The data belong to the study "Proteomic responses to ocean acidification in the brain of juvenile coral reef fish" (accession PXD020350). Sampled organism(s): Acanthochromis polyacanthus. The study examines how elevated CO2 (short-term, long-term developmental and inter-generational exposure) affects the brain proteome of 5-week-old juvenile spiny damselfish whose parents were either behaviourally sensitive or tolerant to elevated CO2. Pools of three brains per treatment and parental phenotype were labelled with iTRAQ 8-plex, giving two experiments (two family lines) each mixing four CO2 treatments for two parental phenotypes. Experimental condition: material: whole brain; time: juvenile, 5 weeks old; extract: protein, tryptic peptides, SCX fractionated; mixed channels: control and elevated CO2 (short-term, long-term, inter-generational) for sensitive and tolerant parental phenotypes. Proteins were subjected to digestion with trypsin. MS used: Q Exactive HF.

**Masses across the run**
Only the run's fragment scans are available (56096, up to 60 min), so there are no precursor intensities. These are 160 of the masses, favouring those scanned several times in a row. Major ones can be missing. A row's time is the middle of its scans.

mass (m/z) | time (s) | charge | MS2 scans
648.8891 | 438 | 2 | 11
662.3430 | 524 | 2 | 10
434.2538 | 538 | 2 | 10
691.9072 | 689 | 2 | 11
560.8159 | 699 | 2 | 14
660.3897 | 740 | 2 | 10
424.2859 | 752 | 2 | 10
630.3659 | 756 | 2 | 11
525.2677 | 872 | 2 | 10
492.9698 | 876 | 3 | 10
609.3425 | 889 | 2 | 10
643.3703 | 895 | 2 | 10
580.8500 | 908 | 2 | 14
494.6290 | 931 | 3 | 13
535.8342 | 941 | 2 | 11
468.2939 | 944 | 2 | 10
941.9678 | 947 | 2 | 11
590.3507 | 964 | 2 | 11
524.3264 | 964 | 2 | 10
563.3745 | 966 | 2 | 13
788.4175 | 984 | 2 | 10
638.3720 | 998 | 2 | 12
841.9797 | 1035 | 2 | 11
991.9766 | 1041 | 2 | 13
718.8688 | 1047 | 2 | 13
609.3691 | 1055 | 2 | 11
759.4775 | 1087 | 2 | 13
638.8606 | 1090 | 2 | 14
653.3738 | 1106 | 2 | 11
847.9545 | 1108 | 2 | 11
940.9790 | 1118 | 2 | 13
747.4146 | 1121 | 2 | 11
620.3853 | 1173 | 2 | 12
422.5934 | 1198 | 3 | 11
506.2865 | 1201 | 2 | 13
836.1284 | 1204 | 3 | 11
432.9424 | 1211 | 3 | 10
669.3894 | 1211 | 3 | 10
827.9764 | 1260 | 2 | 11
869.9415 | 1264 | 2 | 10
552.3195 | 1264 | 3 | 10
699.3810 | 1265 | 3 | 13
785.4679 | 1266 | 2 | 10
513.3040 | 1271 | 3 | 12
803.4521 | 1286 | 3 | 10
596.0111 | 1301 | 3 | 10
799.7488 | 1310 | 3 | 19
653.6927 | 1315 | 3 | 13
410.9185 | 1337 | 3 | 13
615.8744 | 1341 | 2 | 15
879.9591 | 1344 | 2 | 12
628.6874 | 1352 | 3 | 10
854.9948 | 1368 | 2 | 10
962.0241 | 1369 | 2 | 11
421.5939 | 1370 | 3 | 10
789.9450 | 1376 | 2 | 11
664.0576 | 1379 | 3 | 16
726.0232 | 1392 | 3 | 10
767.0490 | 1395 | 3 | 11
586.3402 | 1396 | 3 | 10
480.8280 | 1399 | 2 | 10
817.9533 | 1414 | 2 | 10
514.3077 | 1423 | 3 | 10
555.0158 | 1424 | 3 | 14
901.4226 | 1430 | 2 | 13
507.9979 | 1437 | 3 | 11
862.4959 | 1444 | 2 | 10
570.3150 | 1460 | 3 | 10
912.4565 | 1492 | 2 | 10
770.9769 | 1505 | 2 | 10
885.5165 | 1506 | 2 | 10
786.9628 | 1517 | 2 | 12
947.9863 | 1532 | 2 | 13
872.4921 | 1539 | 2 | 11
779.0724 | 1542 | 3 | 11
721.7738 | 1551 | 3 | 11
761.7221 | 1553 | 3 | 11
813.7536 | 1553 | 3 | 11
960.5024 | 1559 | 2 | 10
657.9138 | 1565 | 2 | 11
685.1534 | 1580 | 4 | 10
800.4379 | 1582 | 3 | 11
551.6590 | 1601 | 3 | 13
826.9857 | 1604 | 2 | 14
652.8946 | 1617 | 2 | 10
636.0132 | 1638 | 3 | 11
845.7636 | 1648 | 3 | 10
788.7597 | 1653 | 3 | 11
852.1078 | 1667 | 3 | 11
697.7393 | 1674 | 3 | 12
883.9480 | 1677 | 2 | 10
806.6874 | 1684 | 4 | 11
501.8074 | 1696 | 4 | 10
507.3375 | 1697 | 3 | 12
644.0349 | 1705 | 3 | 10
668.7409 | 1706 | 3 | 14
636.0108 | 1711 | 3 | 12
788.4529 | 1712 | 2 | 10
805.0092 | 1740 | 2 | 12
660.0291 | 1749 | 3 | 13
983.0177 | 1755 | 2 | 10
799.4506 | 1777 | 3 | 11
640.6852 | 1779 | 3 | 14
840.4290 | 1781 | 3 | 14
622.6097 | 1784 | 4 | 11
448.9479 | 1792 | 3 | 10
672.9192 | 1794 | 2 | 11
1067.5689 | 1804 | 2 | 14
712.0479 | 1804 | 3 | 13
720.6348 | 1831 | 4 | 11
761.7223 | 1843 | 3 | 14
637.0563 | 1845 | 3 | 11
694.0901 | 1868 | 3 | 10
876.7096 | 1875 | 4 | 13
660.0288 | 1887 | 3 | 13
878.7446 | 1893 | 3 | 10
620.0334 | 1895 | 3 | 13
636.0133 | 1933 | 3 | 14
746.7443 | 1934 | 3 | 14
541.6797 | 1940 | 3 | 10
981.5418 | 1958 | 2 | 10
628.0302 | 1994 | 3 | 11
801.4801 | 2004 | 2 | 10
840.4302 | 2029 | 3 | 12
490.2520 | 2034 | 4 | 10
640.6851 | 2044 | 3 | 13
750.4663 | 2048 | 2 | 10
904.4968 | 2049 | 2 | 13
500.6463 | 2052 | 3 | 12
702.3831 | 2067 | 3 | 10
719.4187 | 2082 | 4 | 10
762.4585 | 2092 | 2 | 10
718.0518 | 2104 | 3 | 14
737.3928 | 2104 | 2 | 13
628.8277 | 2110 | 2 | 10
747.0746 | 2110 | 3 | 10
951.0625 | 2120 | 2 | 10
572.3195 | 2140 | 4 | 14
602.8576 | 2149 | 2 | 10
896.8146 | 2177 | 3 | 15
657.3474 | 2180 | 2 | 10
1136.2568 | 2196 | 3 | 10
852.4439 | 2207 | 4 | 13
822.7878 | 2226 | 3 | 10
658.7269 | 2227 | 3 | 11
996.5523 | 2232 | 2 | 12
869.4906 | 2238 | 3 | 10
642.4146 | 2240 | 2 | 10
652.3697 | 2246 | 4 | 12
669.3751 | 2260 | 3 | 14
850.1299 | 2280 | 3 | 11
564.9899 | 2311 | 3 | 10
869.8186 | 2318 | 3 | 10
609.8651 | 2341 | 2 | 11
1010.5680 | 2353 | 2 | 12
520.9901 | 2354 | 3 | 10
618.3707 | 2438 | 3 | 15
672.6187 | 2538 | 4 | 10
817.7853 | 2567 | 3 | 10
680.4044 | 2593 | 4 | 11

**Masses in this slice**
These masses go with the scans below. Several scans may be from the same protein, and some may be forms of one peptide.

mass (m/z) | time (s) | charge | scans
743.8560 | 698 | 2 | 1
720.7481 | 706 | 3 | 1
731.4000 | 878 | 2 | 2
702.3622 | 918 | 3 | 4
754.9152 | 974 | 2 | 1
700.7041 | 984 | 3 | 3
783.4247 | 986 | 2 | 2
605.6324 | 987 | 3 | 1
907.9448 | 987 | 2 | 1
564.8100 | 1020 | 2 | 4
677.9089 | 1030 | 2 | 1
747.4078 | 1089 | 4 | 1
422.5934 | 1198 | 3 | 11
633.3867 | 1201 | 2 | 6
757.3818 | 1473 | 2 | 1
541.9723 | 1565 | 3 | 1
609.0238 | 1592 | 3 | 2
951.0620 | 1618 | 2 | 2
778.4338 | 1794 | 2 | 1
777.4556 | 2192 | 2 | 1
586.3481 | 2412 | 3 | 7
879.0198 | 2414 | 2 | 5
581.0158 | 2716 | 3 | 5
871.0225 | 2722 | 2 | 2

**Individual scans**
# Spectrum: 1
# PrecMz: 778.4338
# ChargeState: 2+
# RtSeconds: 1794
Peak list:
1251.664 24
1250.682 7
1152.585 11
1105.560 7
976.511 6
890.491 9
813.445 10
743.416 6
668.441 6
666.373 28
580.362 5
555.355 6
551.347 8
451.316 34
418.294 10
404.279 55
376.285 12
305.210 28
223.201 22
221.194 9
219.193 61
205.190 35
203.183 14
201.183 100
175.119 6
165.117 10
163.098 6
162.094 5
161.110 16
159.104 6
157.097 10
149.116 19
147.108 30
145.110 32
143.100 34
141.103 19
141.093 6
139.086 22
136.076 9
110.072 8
Possible peptides: {"[iTRAQ8plex]-VFDFYEK[iTRAQ8plex]": 0.99}
Ions assigned: 136.076 immonium Y, 305.210 intact tag, 376.285 a1, 404.279 b1, 451.316 y1, 551.347 b2, 580.362 y2, 666.373 b3, 743.416 y3, 813.445 b4, 890.491 y4, 976.511 b5, 1105.560 b6, 1152.585 y6

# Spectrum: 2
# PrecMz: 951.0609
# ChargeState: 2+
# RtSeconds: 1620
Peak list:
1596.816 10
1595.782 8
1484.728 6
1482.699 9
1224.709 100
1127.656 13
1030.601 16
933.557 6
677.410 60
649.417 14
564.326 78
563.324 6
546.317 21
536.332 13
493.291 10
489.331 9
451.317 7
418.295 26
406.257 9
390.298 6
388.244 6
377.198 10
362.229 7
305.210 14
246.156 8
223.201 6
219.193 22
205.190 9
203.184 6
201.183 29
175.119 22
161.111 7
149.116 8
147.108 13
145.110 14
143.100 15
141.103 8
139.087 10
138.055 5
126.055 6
Possible peptides: {"[iTRAQ8plex]-TSAIPPPPPPPSALVR": 0.99}
Ions assigned: 175.119 y1, 305.210 intact tag, 406.257 b1, 493.291 b2, 536.332 a3, 546.317 b3-H2O, 564.326 b3, 649.417 a4, 677.410 b4, 933.557 y9, 1030.601 y10, 1127.656 y11, 1224.709 y12

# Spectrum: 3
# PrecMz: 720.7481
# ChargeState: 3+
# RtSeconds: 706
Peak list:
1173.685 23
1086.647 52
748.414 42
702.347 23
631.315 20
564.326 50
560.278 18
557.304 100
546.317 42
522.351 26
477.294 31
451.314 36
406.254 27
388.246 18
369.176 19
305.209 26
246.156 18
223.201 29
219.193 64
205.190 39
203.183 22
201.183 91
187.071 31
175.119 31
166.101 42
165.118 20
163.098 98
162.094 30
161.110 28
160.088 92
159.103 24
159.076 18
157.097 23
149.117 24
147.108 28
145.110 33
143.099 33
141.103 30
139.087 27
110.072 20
Possible peptides: {"[iTRAQ8plex]-TASPSPAASPK[iTRAQ8plex]PPSTR": 0.99}
Ions assigned: 175.119 y1, 305.209 intact tag, 369.176 internal SPSP, 406.254 b1, 477.294 b2, 546.317 b3-H2O, 557.304 y5, 564.326 b3, 748.414 b5, 1086.647 y7, 1173.685 y8

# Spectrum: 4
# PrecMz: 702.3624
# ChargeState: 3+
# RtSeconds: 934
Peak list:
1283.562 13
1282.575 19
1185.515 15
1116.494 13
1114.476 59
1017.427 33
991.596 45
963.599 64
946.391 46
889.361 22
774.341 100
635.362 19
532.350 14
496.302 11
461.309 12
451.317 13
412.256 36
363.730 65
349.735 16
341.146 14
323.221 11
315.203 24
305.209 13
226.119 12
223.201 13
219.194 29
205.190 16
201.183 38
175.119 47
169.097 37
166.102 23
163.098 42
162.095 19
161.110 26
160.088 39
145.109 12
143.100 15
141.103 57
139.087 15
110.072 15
Possible peptides: {"[iTRAQ8plex]-RAPPPPAPAGN[Deamidated]GYSYER": 0.99}
Ions assigned: 141.103 internal AP-CO, 169.097 internal AP, 175.119 y1, 226.119 internal PAG, 305.209 intact tag, 315.203 b3²⁺, 341.146 internal PAGN[Deamidated], 363.730 b4²⁺, 412.256 b5²⁺, 461.309 b1, 496.302 b7²⁺, 532.350 b2, 774.341 y6, 889.361 y7, 946.391 y8, 963.599 a7, 991.596 b7, 1017.427 y9, 1114.476 y10, 1185.515 y11, 1282.575 y12

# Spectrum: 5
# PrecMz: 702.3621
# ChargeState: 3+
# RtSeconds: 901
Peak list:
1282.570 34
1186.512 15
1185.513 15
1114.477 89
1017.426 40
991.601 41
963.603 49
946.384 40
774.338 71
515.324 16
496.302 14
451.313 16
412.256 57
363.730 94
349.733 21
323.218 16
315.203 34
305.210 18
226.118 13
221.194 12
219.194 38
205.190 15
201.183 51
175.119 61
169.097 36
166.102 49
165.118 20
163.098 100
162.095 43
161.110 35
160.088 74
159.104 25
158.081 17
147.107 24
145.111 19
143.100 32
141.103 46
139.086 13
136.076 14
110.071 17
The same precursor as scan 4. Shared peaks include that scan's b7²⁺, y1, y6, y8, y9, y10, y11 and y12.
Possible peptides: {"[iTRAQ8plex]-RAPPPPAPAGN[Deamidated]GYSYER": 0.98}
Ions assigned: 136.076 immonium Y, 141.103 internal AP-CO, 169.097 internal AP, 175.119 y1, 226.118 internal PAG, 305.210 intact tag, 315.203 b3²⁺, 363.730 b4²⁺, 412.256 b5²⁺, 496.302 b7²⁺, 515.324 b2-NH3, 774.338 y6, 946.384 y8, 963.603 a7, 991.601 b7, 1017.426 y9, 1114.477 y10, 1185.513 y11, 1186.512 y11 M+1, 1282.570 y12

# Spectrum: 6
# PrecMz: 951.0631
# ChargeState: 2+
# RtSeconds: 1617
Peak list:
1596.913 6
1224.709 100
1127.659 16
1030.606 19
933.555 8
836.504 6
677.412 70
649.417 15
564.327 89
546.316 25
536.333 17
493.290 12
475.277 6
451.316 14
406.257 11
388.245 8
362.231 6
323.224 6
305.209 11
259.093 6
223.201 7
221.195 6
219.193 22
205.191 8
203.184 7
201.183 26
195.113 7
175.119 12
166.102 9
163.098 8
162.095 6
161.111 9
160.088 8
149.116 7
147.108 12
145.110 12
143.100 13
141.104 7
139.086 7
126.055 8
Same precursor as scan 2 and at about the same time. Shared peaks include scan 2's b2, b3, b4, y1, y9, y10, y11 and y12.
Possible peptides: {"[iTRAQ8plex]-TSAIPPPPPPPSALVR": 0.99}
Ions assigned: 175.119 y1, 195.113 internal PP, 406.257 b1, 475.277 b2-H2O, 493.290 b2, 536.333 a3, 546.316 b3-H2O, 564.327 b3, 649.417 a4, 677.412 b4, 836.504 y8, 933.555 y9, 1030.606 y10, 1127.659 y11, 1224.709 y12

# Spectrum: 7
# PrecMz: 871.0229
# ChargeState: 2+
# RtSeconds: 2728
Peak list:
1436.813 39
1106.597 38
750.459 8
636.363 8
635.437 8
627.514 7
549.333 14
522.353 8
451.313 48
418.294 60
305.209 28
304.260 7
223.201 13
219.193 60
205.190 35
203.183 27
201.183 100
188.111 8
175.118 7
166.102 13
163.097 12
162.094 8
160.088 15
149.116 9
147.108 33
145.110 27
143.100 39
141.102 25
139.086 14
Possible peptides: {"[iTRAQ8plex]-LMSLLEDLAK[iTRAQ8plex]": 0.99}
Ions assigned: 305.209 intact tag, 418.294 b1, 451.313 y1, 522.353 y2, 549.333 b2, 635.437 y3, 636.363 b3, 750.459 y4, 1106.597 b7

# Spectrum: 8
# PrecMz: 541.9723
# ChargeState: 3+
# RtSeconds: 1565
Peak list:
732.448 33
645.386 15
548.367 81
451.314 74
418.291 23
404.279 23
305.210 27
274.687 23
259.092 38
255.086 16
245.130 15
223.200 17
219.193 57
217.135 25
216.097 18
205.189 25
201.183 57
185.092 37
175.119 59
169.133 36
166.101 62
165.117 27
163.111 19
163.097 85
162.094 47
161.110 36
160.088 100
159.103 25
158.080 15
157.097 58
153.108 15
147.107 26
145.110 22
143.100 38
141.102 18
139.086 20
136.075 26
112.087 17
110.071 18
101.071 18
Possible peptides: no confident match

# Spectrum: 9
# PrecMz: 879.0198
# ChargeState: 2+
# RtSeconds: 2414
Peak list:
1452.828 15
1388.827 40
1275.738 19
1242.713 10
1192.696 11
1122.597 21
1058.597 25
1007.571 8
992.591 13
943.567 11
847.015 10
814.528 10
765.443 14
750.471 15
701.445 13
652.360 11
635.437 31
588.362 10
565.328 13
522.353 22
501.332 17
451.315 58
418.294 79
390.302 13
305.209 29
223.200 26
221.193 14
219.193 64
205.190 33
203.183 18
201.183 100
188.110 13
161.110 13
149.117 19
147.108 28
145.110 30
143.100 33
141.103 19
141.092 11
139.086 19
Against scan 7, the neutral mass is about 15.99 Da heavier. Recurring here: that scan's b1, y1, y2, y3 and y4. Moved by the same mass: that scan's b2 to 565.328, b3 to 652.360, b7 to 1122.597.
Possible peptides: {"[iTRAQ8plex]-LM[Oxidation]SLLEDLAK[iTRAQ8plex]": 0.99}
Ions assigned: 305.209 intact tag, 390.302 a1, 418.294 b1, 451.315 y1, 501.332 b2-CH4SO, 522.353 y2, 565.328 b2, 588.362 b3-CH4SO, 635.437 y3, 652.360 b3, 701.445 b4-CH4SO, 750.471 y4, 765.443 b4, 814.528 b5-CH4SO, 847.015 parent-CH4SO²⁺, 943.567 b6-CH4SO, 992.591 y6, 1007.571 b6, 1058.597 b7-CH4SO, 1122.597 b7, 1192.696 y8, 1242.713 b9-CH4SO, 1275.738 y9-CH4SO

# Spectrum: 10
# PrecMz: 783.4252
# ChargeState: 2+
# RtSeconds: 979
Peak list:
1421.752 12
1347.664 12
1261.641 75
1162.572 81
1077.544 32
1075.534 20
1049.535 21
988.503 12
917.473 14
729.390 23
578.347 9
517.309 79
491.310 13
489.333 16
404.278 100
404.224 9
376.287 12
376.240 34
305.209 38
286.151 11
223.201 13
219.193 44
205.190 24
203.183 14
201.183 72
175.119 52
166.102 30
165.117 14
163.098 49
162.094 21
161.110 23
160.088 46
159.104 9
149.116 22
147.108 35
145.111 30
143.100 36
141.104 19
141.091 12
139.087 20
Possible peptides: {"[iTRAQ8plex]-VSSASTPDITQR": 0.99}
Ions assigned: 175.119 y1, 286.151 y2-NH3, 305.209 intact tag, 376.287 a1, 404.224 y3, 404.278 b1, 491.310 b2, 517.309 y4, 578.347 b3, 729.390 y6, 917.473 y8, 988.503 y9, 1049.535 b8, 1075.534 y10, 1162.572 y11

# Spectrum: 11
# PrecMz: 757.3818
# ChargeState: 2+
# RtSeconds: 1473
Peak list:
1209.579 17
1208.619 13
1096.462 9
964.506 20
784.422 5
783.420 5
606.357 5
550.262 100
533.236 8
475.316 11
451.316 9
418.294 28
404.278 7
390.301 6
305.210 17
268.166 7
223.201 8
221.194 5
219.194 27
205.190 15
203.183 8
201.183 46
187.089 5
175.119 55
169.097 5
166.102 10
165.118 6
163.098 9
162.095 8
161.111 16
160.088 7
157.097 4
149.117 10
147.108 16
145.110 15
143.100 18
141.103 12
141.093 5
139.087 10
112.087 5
Possible peptides: {"[iTRAQ8plex]-LGMGSVDPYDR": 0.99}
Ions assigned: 112.087 immonium R-NH3, 175.119 y1, 305.210 intact tag, 390.301 a1, 418.294 b1, 475.316 b2, 533.236 y4-NH3, 550.262 y4, 606.357 b3, 964.506 b7, 1096.462 y10

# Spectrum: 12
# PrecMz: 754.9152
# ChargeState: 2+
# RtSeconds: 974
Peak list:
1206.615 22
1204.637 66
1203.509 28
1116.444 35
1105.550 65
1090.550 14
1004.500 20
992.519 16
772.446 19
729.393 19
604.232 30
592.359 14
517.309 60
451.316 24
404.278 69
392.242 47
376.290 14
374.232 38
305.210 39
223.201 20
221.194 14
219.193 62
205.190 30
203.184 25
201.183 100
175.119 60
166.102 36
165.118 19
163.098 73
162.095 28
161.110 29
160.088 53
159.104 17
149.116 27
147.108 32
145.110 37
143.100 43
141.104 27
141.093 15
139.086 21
Possible peptides: {"[iTRAQ8plex]-VTSSTPDITQR": 0.99}
Ions assigned: 175.119 y1, 305.210 intact tag, 376.290 a1, 404.278 b1, 517.309 y4, 592.359 b3, 729.393 y6, 992.519 b7, 1004.500 y9, 1105.550 y10

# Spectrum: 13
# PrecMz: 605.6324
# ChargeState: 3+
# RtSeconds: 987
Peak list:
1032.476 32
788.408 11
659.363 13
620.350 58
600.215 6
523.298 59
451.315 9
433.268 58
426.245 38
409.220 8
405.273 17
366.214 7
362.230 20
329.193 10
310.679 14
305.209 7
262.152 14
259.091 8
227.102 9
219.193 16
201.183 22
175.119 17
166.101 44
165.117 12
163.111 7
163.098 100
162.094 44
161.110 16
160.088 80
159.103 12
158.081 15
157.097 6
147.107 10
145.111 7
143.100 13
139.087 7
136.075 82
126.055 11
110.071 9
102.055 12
Possible peptides: {"[iTRAQ8plex]-GAPEEEDYPPPPGR": 0.99}
Ions assigned: 102.055 immonium E, 136.075 immonium Y, 175.119 y1, 227.102 internal PE, 259.091 internal EE, 262.152 y5²⁺, 305.209 intact tag, 310.679 y6²⁺, 329.193 y3, 362.230 b1, 405.273 a2, 409.220 y4-NH3, 426.245 y4, 433.268 b2, 523.298 y5, 600.215 internal PEEED, 620.350 y6, 659.363 b4, 788.408 b5, 1032.476 b7

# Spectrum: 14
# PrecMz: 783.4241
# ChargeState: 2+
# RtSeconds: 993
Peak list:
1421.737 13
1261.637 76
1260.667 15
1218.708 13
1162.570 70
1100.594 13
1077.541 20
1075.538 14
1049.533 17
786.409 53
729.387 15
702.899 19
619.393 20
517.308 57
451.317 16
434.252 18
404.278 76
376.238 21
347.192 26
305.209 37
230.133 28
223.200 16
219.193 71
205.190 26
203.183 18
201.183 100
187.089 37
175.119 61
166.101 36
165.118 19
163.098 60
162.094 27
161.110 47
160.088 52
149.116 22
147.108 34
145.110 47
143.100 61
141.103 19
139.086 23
The same precursor as scan 10 and at about the same time. The peaks in common include scan 10's b1, b8, y1, y4, y6, y10 and y11.
Possible peptides: {"[iTRAQ8plex]-VSSASTPDITQR": 0.90}
Ions assigned: 175.119 y1, 305.209 intact tag, 404.278 b1, 517.308 y4, 729.387 y6, 1049.533 b8, 1075.538 y10, 1162.570 y11

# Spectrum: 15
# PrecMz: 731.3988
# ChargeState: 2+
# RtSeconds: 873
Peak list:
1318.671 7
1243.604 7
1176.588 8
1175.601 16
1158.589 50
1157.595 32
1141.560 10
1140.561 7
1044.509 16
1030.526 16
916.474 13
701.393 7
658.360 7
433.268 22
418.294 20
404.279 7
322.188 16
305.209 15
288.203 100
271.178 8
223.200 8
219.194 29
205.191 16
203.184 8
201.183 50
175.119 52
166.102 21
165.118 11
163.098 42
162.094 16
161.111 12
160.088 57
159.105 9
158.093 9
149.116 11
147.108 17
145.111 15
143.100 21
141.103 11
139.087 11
Possible peptides: {"[iTRAQ8plex]-LQEENQQLR": 0.98}
Ions assigned: 158.093 y1-NH3, 175.119 y1, 271.178 y2-NH3, 288.203 y2, 418.294 b1, 658.360 y5, 1044.509 y8

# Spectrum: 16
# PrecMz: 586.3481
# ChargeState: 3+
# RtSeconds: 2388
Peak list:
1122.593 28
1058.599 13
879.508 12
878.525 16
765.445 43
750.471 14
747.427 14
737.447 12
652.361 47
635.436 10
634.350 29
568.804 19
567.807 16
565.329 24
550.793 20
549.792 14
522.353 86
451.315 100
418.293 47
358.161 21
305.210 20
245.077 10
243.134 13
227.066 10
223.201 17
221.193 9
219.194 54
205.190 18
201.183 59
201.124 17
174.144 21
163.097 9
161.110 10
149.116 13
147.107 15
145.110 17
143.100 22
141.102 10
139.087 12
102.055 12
The same neutral mass as scan 9, at another charge and at about the same time. Recurring here: scan 9's b1, b2, b3, b4, b7, y1, y2 and y3.
Possible peptides: {"[iTRAQ8plex]-LM[Oxidation]SLLEDLAK[iTRAQ8plex]": 0.99}
Ions assigned: 102.055 immonium E, 201.124 internal SL, 227.066 internal ED-H2O, 243.134 internal LE, 245.077 internal ED, 305.210 intact tag, 358.161 internal LED, 418.293 b1, 451.315 y1, 522.353 y2, 565.329 b2, 634.350 b3-H2O, 635.436 y3, 652.361 b3, 737.447 a4, 747.427 b4-H2O, 765.445 b4, 878.525 b5, 879.508 y5, 1058.599 b7-CH4SO, 1122.593 b7

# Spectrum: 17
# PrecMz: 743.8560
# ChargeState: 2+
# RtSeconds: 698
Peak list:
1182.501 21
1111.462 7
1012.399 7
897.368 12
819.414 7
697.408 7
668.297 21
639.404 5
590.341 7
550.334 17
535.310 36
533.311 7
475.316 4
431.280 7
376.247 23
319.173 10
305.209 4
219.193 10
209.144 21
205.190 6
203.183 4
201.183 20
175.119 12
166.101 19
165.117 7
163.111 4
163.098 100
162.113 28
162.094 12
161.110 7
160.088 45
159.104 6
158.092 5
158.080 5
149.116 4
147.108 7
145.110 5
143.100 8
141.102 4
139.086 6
Possible peptides: {"[iTRAQ8plex]-AVDNDYGESGR": 0.99}
Ions assigned: 158.092 y1-NH3, 175.119 y1, 319.173 y3, 376.247 b1, 475.316 b2, 590.341 b3, 668.297 y6, 819.414 b5, 897.368 y8, 1012.399 y9, 1111.462 y10

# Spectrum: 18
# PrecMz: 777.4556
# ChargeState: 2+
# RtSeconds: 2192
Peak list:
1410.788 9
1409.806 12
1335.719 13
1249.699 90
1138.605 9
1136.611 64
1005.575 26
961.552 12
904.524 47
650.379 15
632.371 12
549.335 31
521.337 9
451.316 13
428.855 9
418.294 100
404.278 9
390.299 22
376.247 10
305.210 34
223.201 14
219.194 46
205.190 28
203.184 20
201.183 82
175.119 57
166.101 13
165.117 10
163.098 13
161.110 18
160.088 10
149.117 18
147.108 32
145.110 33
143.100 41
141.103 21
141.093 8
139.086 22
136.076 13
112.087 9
Possible peptides: {"[iTRAQ8plex]-LMTPTLSFLAR": 0.99}
Ions assigned: 112.087 immonium R-NH3, 175.119 y1, 305.210 intact tag, 390.299 a1, 418.294 b1, 521.337 a2, 549.335 b2, 632.371 b3-H2O, 650.379 b3, 904.524 y8, 961.552 b6, 1005.575 y9, 1136.611 y10

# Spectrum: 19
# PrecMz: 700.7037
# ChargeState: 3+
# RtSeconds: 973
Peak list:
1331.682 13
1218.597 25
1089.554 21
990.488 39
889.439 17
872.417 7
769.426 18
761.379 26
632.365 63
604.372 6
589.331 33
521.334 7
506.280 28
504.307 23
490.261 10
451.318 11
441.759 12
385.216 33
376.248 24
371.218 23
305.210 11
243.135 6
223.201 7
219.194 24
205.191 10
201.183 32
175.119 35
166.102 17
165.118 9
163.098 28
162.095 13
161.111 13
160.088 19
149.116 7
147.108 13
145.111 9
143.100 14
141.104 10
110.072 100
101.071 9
Possible peptides: {"[iTRAQ8plex]-AQQHLEVTQGDVSVER": 0.99}
Ions assigned: 101.071 immonium Q, 110.072 immonium H, 175.119 y1, 243.135 internal LE, 305.210 intact tag, 376.248 b1, 385.216 b4²⁺, 441.759 b5²⁺, 490.261 y4, 504.307 b2, 506.280 b6²⁺, 589.331 y5, 604.372 a3, 632.365 b3, 761.379 y7, 769.426 b4, 872.417 y8-NH3, 889.439 y8, 990.488 y9, 1089.554 y10, 1218.597 y11, 1331.682 y12

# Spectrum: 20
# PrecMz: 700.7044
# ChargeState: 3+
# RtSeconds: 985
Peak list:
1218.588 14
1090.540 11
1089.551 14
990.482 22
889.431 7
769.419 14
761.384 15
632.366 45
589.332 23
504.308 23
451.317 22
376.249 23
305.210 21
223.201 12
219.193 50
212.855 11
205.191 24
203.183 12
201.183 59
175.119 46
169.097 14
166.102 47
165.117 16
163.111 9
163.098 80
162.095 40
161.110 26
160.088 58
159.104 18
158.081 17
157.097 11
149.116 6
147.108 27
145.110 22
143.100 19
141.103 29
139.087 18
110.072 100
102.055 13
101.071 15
The same precursor as scan 19 and at about the same time. Shared peaks include that scan's b4, y1, y5, y7, y8, y9, y10 and y11.
Possible peptides: {"[iTRAQ8plex]-AQQHLEVTQGDVSVER": 0.99}
Ions assigned: 101.071 immonium Q, 102.055 immonium E, 110.072 immonium H, 175.119 y1, 305.210 intact tag, 376.249 b1, 504.308 b2, 589.332 y5, 632.366 b3, 761.384 y7, 769.419 b4, 889.431 y8, 990.482 y9, 1089.551 y10, 1218.588 y11

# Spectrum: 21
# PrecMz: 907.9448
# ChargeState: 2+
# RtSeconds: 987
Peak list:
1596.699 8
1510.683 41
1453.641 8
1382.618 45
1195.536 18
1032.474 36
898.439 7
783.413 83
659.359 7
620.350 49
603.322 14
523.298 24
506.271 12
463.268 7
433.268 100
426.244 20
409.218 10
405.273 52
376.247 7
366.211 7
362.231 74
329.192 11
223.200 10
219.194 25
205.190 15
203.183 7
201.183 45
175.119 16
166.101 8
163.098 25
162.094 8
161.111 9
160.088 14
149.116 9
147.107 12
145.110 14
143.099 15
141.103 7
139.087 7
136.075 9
The same neutral mass as scan 13, in a different charge state and at about the same time. The peaks in common include that scan's b2, b4, b7, y1, y3, y4, y5 and y6.
Possible peptides: {"[iTRAQ8plex]-GAPEEEDYPPPPGR": 0.99}
Ions assigned: 136.075 immonium Y, 175.119 y1, 329.192 y3, 362.231 b1, 405.273 a2, 409.218 y4-NH3, 426.244 y4, 433.268 b2, 506.271 y5-NH3, 523.298 y5, 603.322 y6-NH3, 620.350 y6, 659.359 b4, 783.413 y7, 898.439 y8, 1032.474 b7, 1195.536 b8, 1382.618 y12, 1453.641 y13

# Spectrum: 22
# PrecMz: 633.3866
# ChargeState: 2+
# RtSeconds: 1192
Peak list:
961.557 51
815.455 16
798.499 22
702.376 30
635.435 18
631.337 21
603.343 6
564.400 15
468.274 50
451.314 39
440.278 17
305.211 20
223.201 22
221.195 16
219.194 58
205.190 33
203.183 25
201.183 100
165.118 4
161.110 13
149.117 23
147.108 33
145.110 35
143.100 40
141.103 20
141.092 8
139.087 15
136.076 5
Possible peptides: {"[Acetyl]-M[Oxidation]RRTVLK[iTRAQ8plex]": 0.30, "something else": 0.70}
Ions assigned: 305.211 intact tag, 451.314 y1, 564.400 y2, 702.376 b5, 815.455 b6

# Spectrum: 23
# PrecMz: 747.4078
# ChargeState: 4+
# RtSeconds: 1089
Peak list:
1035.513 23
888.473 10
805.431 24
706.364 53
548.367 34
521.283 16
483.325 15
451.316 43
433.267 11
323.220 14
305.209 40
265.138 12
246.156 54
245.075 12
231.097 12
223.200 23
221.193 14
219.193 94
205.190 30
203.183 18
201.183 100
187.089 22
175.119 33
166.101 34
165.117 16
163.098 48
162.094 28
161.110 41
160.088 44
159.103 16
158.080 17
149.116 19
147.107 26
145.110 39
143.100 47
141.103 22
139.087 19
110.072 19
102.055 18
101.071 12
Possible peptides: not identified

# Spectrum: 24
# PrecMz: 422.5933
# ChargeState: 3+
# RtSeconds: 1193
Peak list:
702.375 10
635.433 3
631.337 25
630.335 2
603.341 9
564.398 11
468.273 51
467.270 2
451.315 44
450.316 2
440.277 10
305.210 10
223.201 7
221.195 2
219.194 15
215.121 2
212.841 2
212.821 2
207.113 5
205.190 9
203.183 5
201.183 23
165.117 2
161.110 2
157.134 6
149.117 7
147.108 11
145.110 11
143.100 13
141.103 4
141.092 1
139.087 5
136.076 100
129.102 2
Possible peptides: {"[Acetyl]-M[Oxidation]RRTVLK[iTRAQ8plex]": 0.25, "something else": 0.75}
Ions assigned: 305.210 intact tag, 451.315 y1, 564.398 y2, 702.375 b5

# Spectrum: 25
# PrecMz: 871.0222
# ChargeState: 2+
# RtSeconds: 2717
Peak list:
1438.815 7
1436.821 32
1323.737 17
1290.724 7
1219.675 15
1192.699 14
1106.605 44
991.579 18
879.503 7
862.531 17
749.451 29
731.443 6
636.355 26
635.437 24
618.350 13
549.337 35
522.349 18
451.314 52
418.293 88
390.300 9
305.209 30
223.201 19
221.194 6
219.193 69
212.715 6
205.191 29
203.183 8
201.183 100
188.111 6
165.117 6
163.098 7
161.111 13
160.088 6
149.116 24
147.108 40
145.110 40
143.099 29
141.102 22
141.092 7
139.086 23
The same precursor as scan 7 and at about the same time. Recurring here: that scan's b1, b2, b3, b7, y1, y2 and y3.
Possible peptides: {"[iTRAQ8plex]-LMSLLEDLAK[iTRAQ8plex]": 0.99}
Ions assigned: 305.209 intact tag, 390.300 a1, 418.293 b1, 451.314 y1, 522.349 y2, 549.337 b2, 618.350 b3-H2O, 635.437 y3, 636.355 b3, 731.443 b4-H2O, 749.451 b4, 862.531 b5, 879.503 y5, 991.579 b6, 1106.605 b7, 1192.699 y8, 1219.675 b8, 1290.724 b9, 1323.737 y9

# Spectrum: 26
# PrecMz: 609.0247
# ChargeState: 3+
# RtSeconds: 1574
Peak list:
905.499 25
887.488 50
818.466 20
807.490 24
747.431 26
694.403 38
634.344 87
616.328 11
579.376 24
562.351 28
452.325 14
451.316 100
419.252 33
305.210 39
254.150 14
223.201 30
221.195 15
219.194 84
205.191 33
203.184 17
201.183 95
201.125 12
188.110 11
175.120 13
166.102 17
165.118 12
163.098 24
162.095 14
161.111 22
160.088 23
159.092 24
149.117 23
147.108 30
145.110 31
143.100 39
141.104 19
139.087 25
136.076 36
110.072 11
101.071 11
Possible peptides: {"[iTRAQ8plex]-NSQIASILDQK[iTRAQ8plex]": 0.99}
Ions assigned: 101.071 immonium Q, 305.210 intact tag, 419.252 b1, 451.316 y1, 562.351 y2-NH3, 579.376 y2, 616.328 b3-H2O, 634.344 b3, 694.403 y3, 747.431 b4, 807.490 y4, 818.466 b5, 887.488 b6-H2O, 905.499 b6

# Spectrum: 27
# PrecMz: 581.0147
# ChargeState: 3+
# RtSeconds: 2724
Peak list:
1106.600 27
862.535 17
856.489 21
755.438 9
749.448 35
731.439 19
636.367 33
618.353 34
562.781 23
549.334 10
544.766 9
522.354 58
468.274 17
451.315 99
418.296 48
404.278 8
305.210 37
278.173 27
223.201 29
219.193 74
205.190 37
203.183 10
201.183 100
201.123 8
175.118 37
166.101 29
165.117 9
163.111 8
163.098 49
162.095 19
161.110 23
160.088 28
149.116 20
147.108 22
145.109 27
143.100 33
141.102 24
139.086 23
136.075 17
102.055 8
Same neutral mass as scan 25, in a different charge state and at about the same time. Shared peaks include scan 25's b1, b2, b3, b4, b5, b7, y1 and y2.
Possible peptides: {"[iTRAQ8plex]-LMSLLEDLAK[iTRAQ8plex]": 0.99}
Ions assigned: 102.055 immonium E, 305.210 intact tag, 418.296 b1, 451.315 y1, 522.354 y2, 549.334 b2, 618.353 b3-H2O, 636.367 b3, 731.439 b4-H2O, 749.448 b4, 862.535 b5, 1106.600 b7

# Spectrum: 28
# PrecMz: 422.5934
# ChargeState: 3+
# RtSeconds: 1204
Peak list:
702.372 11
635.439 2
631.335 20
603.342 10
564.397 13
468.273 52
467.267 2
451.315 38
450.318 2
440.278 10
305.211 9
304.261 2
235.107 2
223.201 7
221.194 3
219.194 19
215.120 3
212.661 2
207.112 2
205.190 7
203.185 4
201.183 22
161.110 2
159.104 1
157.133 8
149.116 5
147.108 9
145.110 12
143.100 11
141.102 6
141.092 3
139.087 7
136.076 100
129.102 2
Possible peptides: {"[Acetyl]-M[Oxidation]RRTVLK[iTRAQ8plex]": 0.30, "something else": 0.70}
Ions assigned: 305.211 intact tag, 451.315 y1, 564.397 y2, 702.372 b5

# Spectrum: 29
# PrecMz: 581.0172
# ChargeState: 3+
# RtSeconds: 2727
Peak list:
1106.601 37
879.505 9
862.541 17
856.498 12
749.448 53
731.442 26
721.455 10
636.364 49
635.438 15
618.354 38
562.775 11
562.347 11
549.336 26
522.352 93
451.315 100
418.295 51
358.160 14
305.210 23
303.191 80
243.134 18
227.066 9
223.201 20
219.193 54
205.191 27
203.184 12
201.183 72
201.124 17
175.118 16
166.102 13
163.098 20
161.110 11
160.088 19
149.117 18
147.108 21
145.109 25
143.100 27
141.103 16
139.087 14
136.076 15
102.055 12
Same neutral mass as scan 25, at another charge and at about the same time. Shared peaks include that scan's b3, b4, b5, b7, y1, y2, y3 and y5.
Possible peptides: {"[iTRAQ8plex]-LMSLLEDLAK[iTRAQ8plex]": 0.99}
Ions assigned: 102.055 immonium E, 201.124 internal SL, 243.134 internal LE, 305.210 intact tag, 358.160 internal LED, 418.295 b1, 451.315 y1, 522.352 y2, 549.336 b2, 618.354 b3-H2O, 635.438 y3, 636.364 b3, 721.455 a4, 731.442 b4-H2O, 749.448 b4, 862.541 b5, 879.505 y5, 1106.601 b7

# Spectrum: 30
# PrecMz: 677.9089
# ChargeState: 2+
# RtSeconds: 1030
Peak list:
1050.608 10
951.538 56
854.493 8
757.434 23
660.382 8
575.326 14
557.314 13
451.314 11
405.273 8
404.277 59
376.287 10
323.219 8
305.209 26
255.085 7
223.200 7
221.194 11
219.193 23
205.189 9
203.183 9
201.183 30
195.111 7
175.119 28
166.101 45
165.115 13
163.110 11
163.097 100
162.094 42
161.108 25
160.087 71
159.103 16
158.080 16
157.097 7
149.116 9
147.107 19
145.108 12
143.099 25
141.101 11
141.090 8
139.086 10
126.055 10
Possible peptides: {"[iTRAQ8plex]-VPPPPPPPPR": 0.99}
Ions assigned: 175.119 y1, 376.287 a1, 404.277 b1, 660.382 y6, 757.434 y7, 854.493 y8, 951.538 y9

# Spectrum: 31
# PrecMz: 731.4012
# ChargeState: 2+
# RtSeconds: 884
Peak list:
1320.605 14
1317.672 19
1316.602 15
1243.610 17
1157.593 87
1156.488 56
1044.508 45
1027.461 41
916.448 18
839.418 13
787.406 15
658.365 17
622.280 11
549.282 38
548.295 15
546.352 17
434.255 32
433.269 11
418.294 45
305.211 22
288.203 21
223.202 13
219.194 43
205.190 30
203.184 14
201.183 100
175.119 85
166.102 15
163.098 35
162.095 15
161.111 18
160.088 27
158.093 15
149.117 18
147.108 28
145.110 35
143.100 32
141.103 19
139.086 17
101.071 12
The same precursor as scan 15 and at about the same time. Recurring here: that scan's b1, y1, y2, y5 and y8.
Possible peptides: {"[iTRAQ8plex]-LQEENQQLR": 0.99}
Ions assigned: 101.071 immonium Q, 158.093 y1-NH3, 175.119 y1, 288.203 y2, 305.211 intact tag, 418.294 b1, 546.352 b2, 658.365 y5, 787.406 y6, 916.448 y7, 1044.508 y8

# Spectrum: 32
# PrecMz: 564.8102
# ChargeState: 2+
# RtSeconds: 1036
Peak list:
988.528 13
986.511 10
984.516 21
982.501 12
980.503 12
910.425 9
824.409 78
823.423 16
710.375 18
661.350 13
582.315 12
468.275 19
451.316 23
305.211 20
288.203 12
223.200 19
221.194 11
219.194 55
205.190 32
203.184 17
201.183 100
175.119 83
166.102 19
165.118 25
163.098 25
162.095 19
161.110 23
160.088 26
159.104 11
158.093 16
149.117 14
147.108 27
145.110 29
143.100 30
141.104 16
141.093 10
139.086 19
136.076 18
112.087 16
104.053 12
Possible peptides: no reliable match

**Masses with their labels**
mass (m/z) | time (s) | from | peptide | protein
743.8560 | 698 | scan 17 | [iTRAQ8plex]-AVDNDYGESGR | Protocadherin beta-1 (A0A3Q1G553)
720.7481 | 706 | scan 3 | [iTRAQ8plex]-TASPSPAASPK[iTRAQ8plex]PPSTR | MAP7D1
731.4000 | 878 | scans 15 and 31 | [iTRAQ8plex]-LQEENQQLR | RUN and FYVE domain containing 2 (A0A3Q1FKE3)
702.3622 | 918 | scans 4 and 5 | [iTRAQ8plex]-RAPPPPAPAGN[Deamidated]GYSYER | RNA binding motif protein 4.3 (A0A3Q1EED2)
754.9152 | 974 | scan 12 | [iTRAQ8plex]-VTSSTPDITQR | MAP7D1
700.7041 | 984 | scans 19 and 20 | [iTRAQ8plex]-AQQHLEVTQGDVSVER | RUN and FYVE domain containing 2 (A0A3Q1FKE3)
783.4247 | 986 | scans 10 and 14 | [iTRAQ8plex]-VSSASTPDITQR | a variant or close relative of MAP7D1
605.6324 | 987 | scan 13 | [iTRAQ8plex]-GAPEEEDYPPPPGR | RNA binding motif protein 4.3 (A0A3Q1EED2)
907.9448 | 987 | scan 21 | [iTRAQ8plex]-GAPEEEDYPPPPGR | RNA binding motif protein 4.3 (A0A3Q1EED2)
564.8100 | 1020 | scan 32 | no label | -
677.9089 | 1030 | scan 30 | [iTRAQ8plex]-VPPPPPPPPR | RNA binding motif protein 4.3 (A0A3Q1EED2)
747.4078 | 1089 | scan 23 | no label | -
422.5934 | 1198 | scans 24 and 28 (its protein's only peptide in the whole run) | [Acetyl]-M[Oxidation]RRTVLK[iTRAQ8plex] (only a guess) | MPV17 mitochondrial membrane protein like (A0A3Q1EUD8), if the peptide is right (rests on one peptide)
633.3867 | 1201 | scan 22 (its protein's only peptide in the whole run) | [Acetyl]-M[Oxidation]RRTVLK[iTRAQ8plex] (only a guess) | MPV17 mitochondrial membrane protein like (A0A3Q1EUD8), if the peptide is right (rests on one peptide)
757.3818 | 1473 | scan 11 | [iTRAQ8plex]-LGMGSVDPYDR | RNA binding motif protein 4.3 (A0A3Q1EED2)
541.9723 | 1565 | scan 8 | no label | -
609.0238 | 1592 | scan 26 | [iTRAQ8plex]-NSQIASILDQK[iTRAQ8plex] | RUN and FYVE domain containing 2 (A0A3Q1FKE3)
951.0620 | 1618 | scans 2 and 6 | [iTRAQ8plex]-TSAIPPPPPPPSALVR | RNA binding motif protein 4.3 (A0A3Q1EED2)
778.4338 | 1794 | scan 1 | [iTRAQ8plex]-VFDFYEK[iTRAQ8plex] | RNA binding motif protein 4.3 (A0A3Q1EED2)
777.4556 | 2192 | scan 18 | [iTRAQ8plex]-LMTPTLSFLAR | MAP7D1
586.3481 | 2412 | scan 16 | [iTRAQ8plex]-LM[Oxidation]SLLEDLAK[iTRAQ8plex] | Dehydrogenase/reductase 12-like a (A0A3Q1EZH8)
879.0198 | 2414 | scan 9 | [iTRAQ8plex]-LM[Oxidation]SLLEDLAK[iTRAQ8plex] | Dehydrogenase/reductase 12-like a (A0A3Q1EZH8)
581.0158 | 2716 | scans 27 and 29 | [iTRAQ8plex]-LMSLLEDLAK[iTRAQ8plex] | Dehydrogenase/reductase 12-like a (A0A3Q1EZH8)
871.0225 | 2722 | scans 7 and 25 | [iTRAQ8plex]-LMSLLEDLAK[iTRAQ8plex] | Dehydrogenase/reductase 12-like a (A0A3Q1EZH8)

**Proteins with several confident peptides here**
- Scans 1, 2, 4, 5, 6, 11, 13, 21 and 30: 6 peptides of RNA binding motif protein 4.3 (A0A3Q1EED2). These scans cover residues 151-164, 216-222, 238-253, 256-266, 285-301 and 326-335 of its 339 residues.
- Scans 3, 10, 12, 14 and 18: 4 peptides of MAP7 domain containing 1a (MAP7D1, A0A3Q1GVR0) or of its close relatives.
- Scans 15, 19, 20, 26 and 31: 3 peptides of RUN and FYVE domain containing 2 (A0A3Q1FKE3). These scans cover residues 291-301, 346-354 and 364-379 of its 702 residues.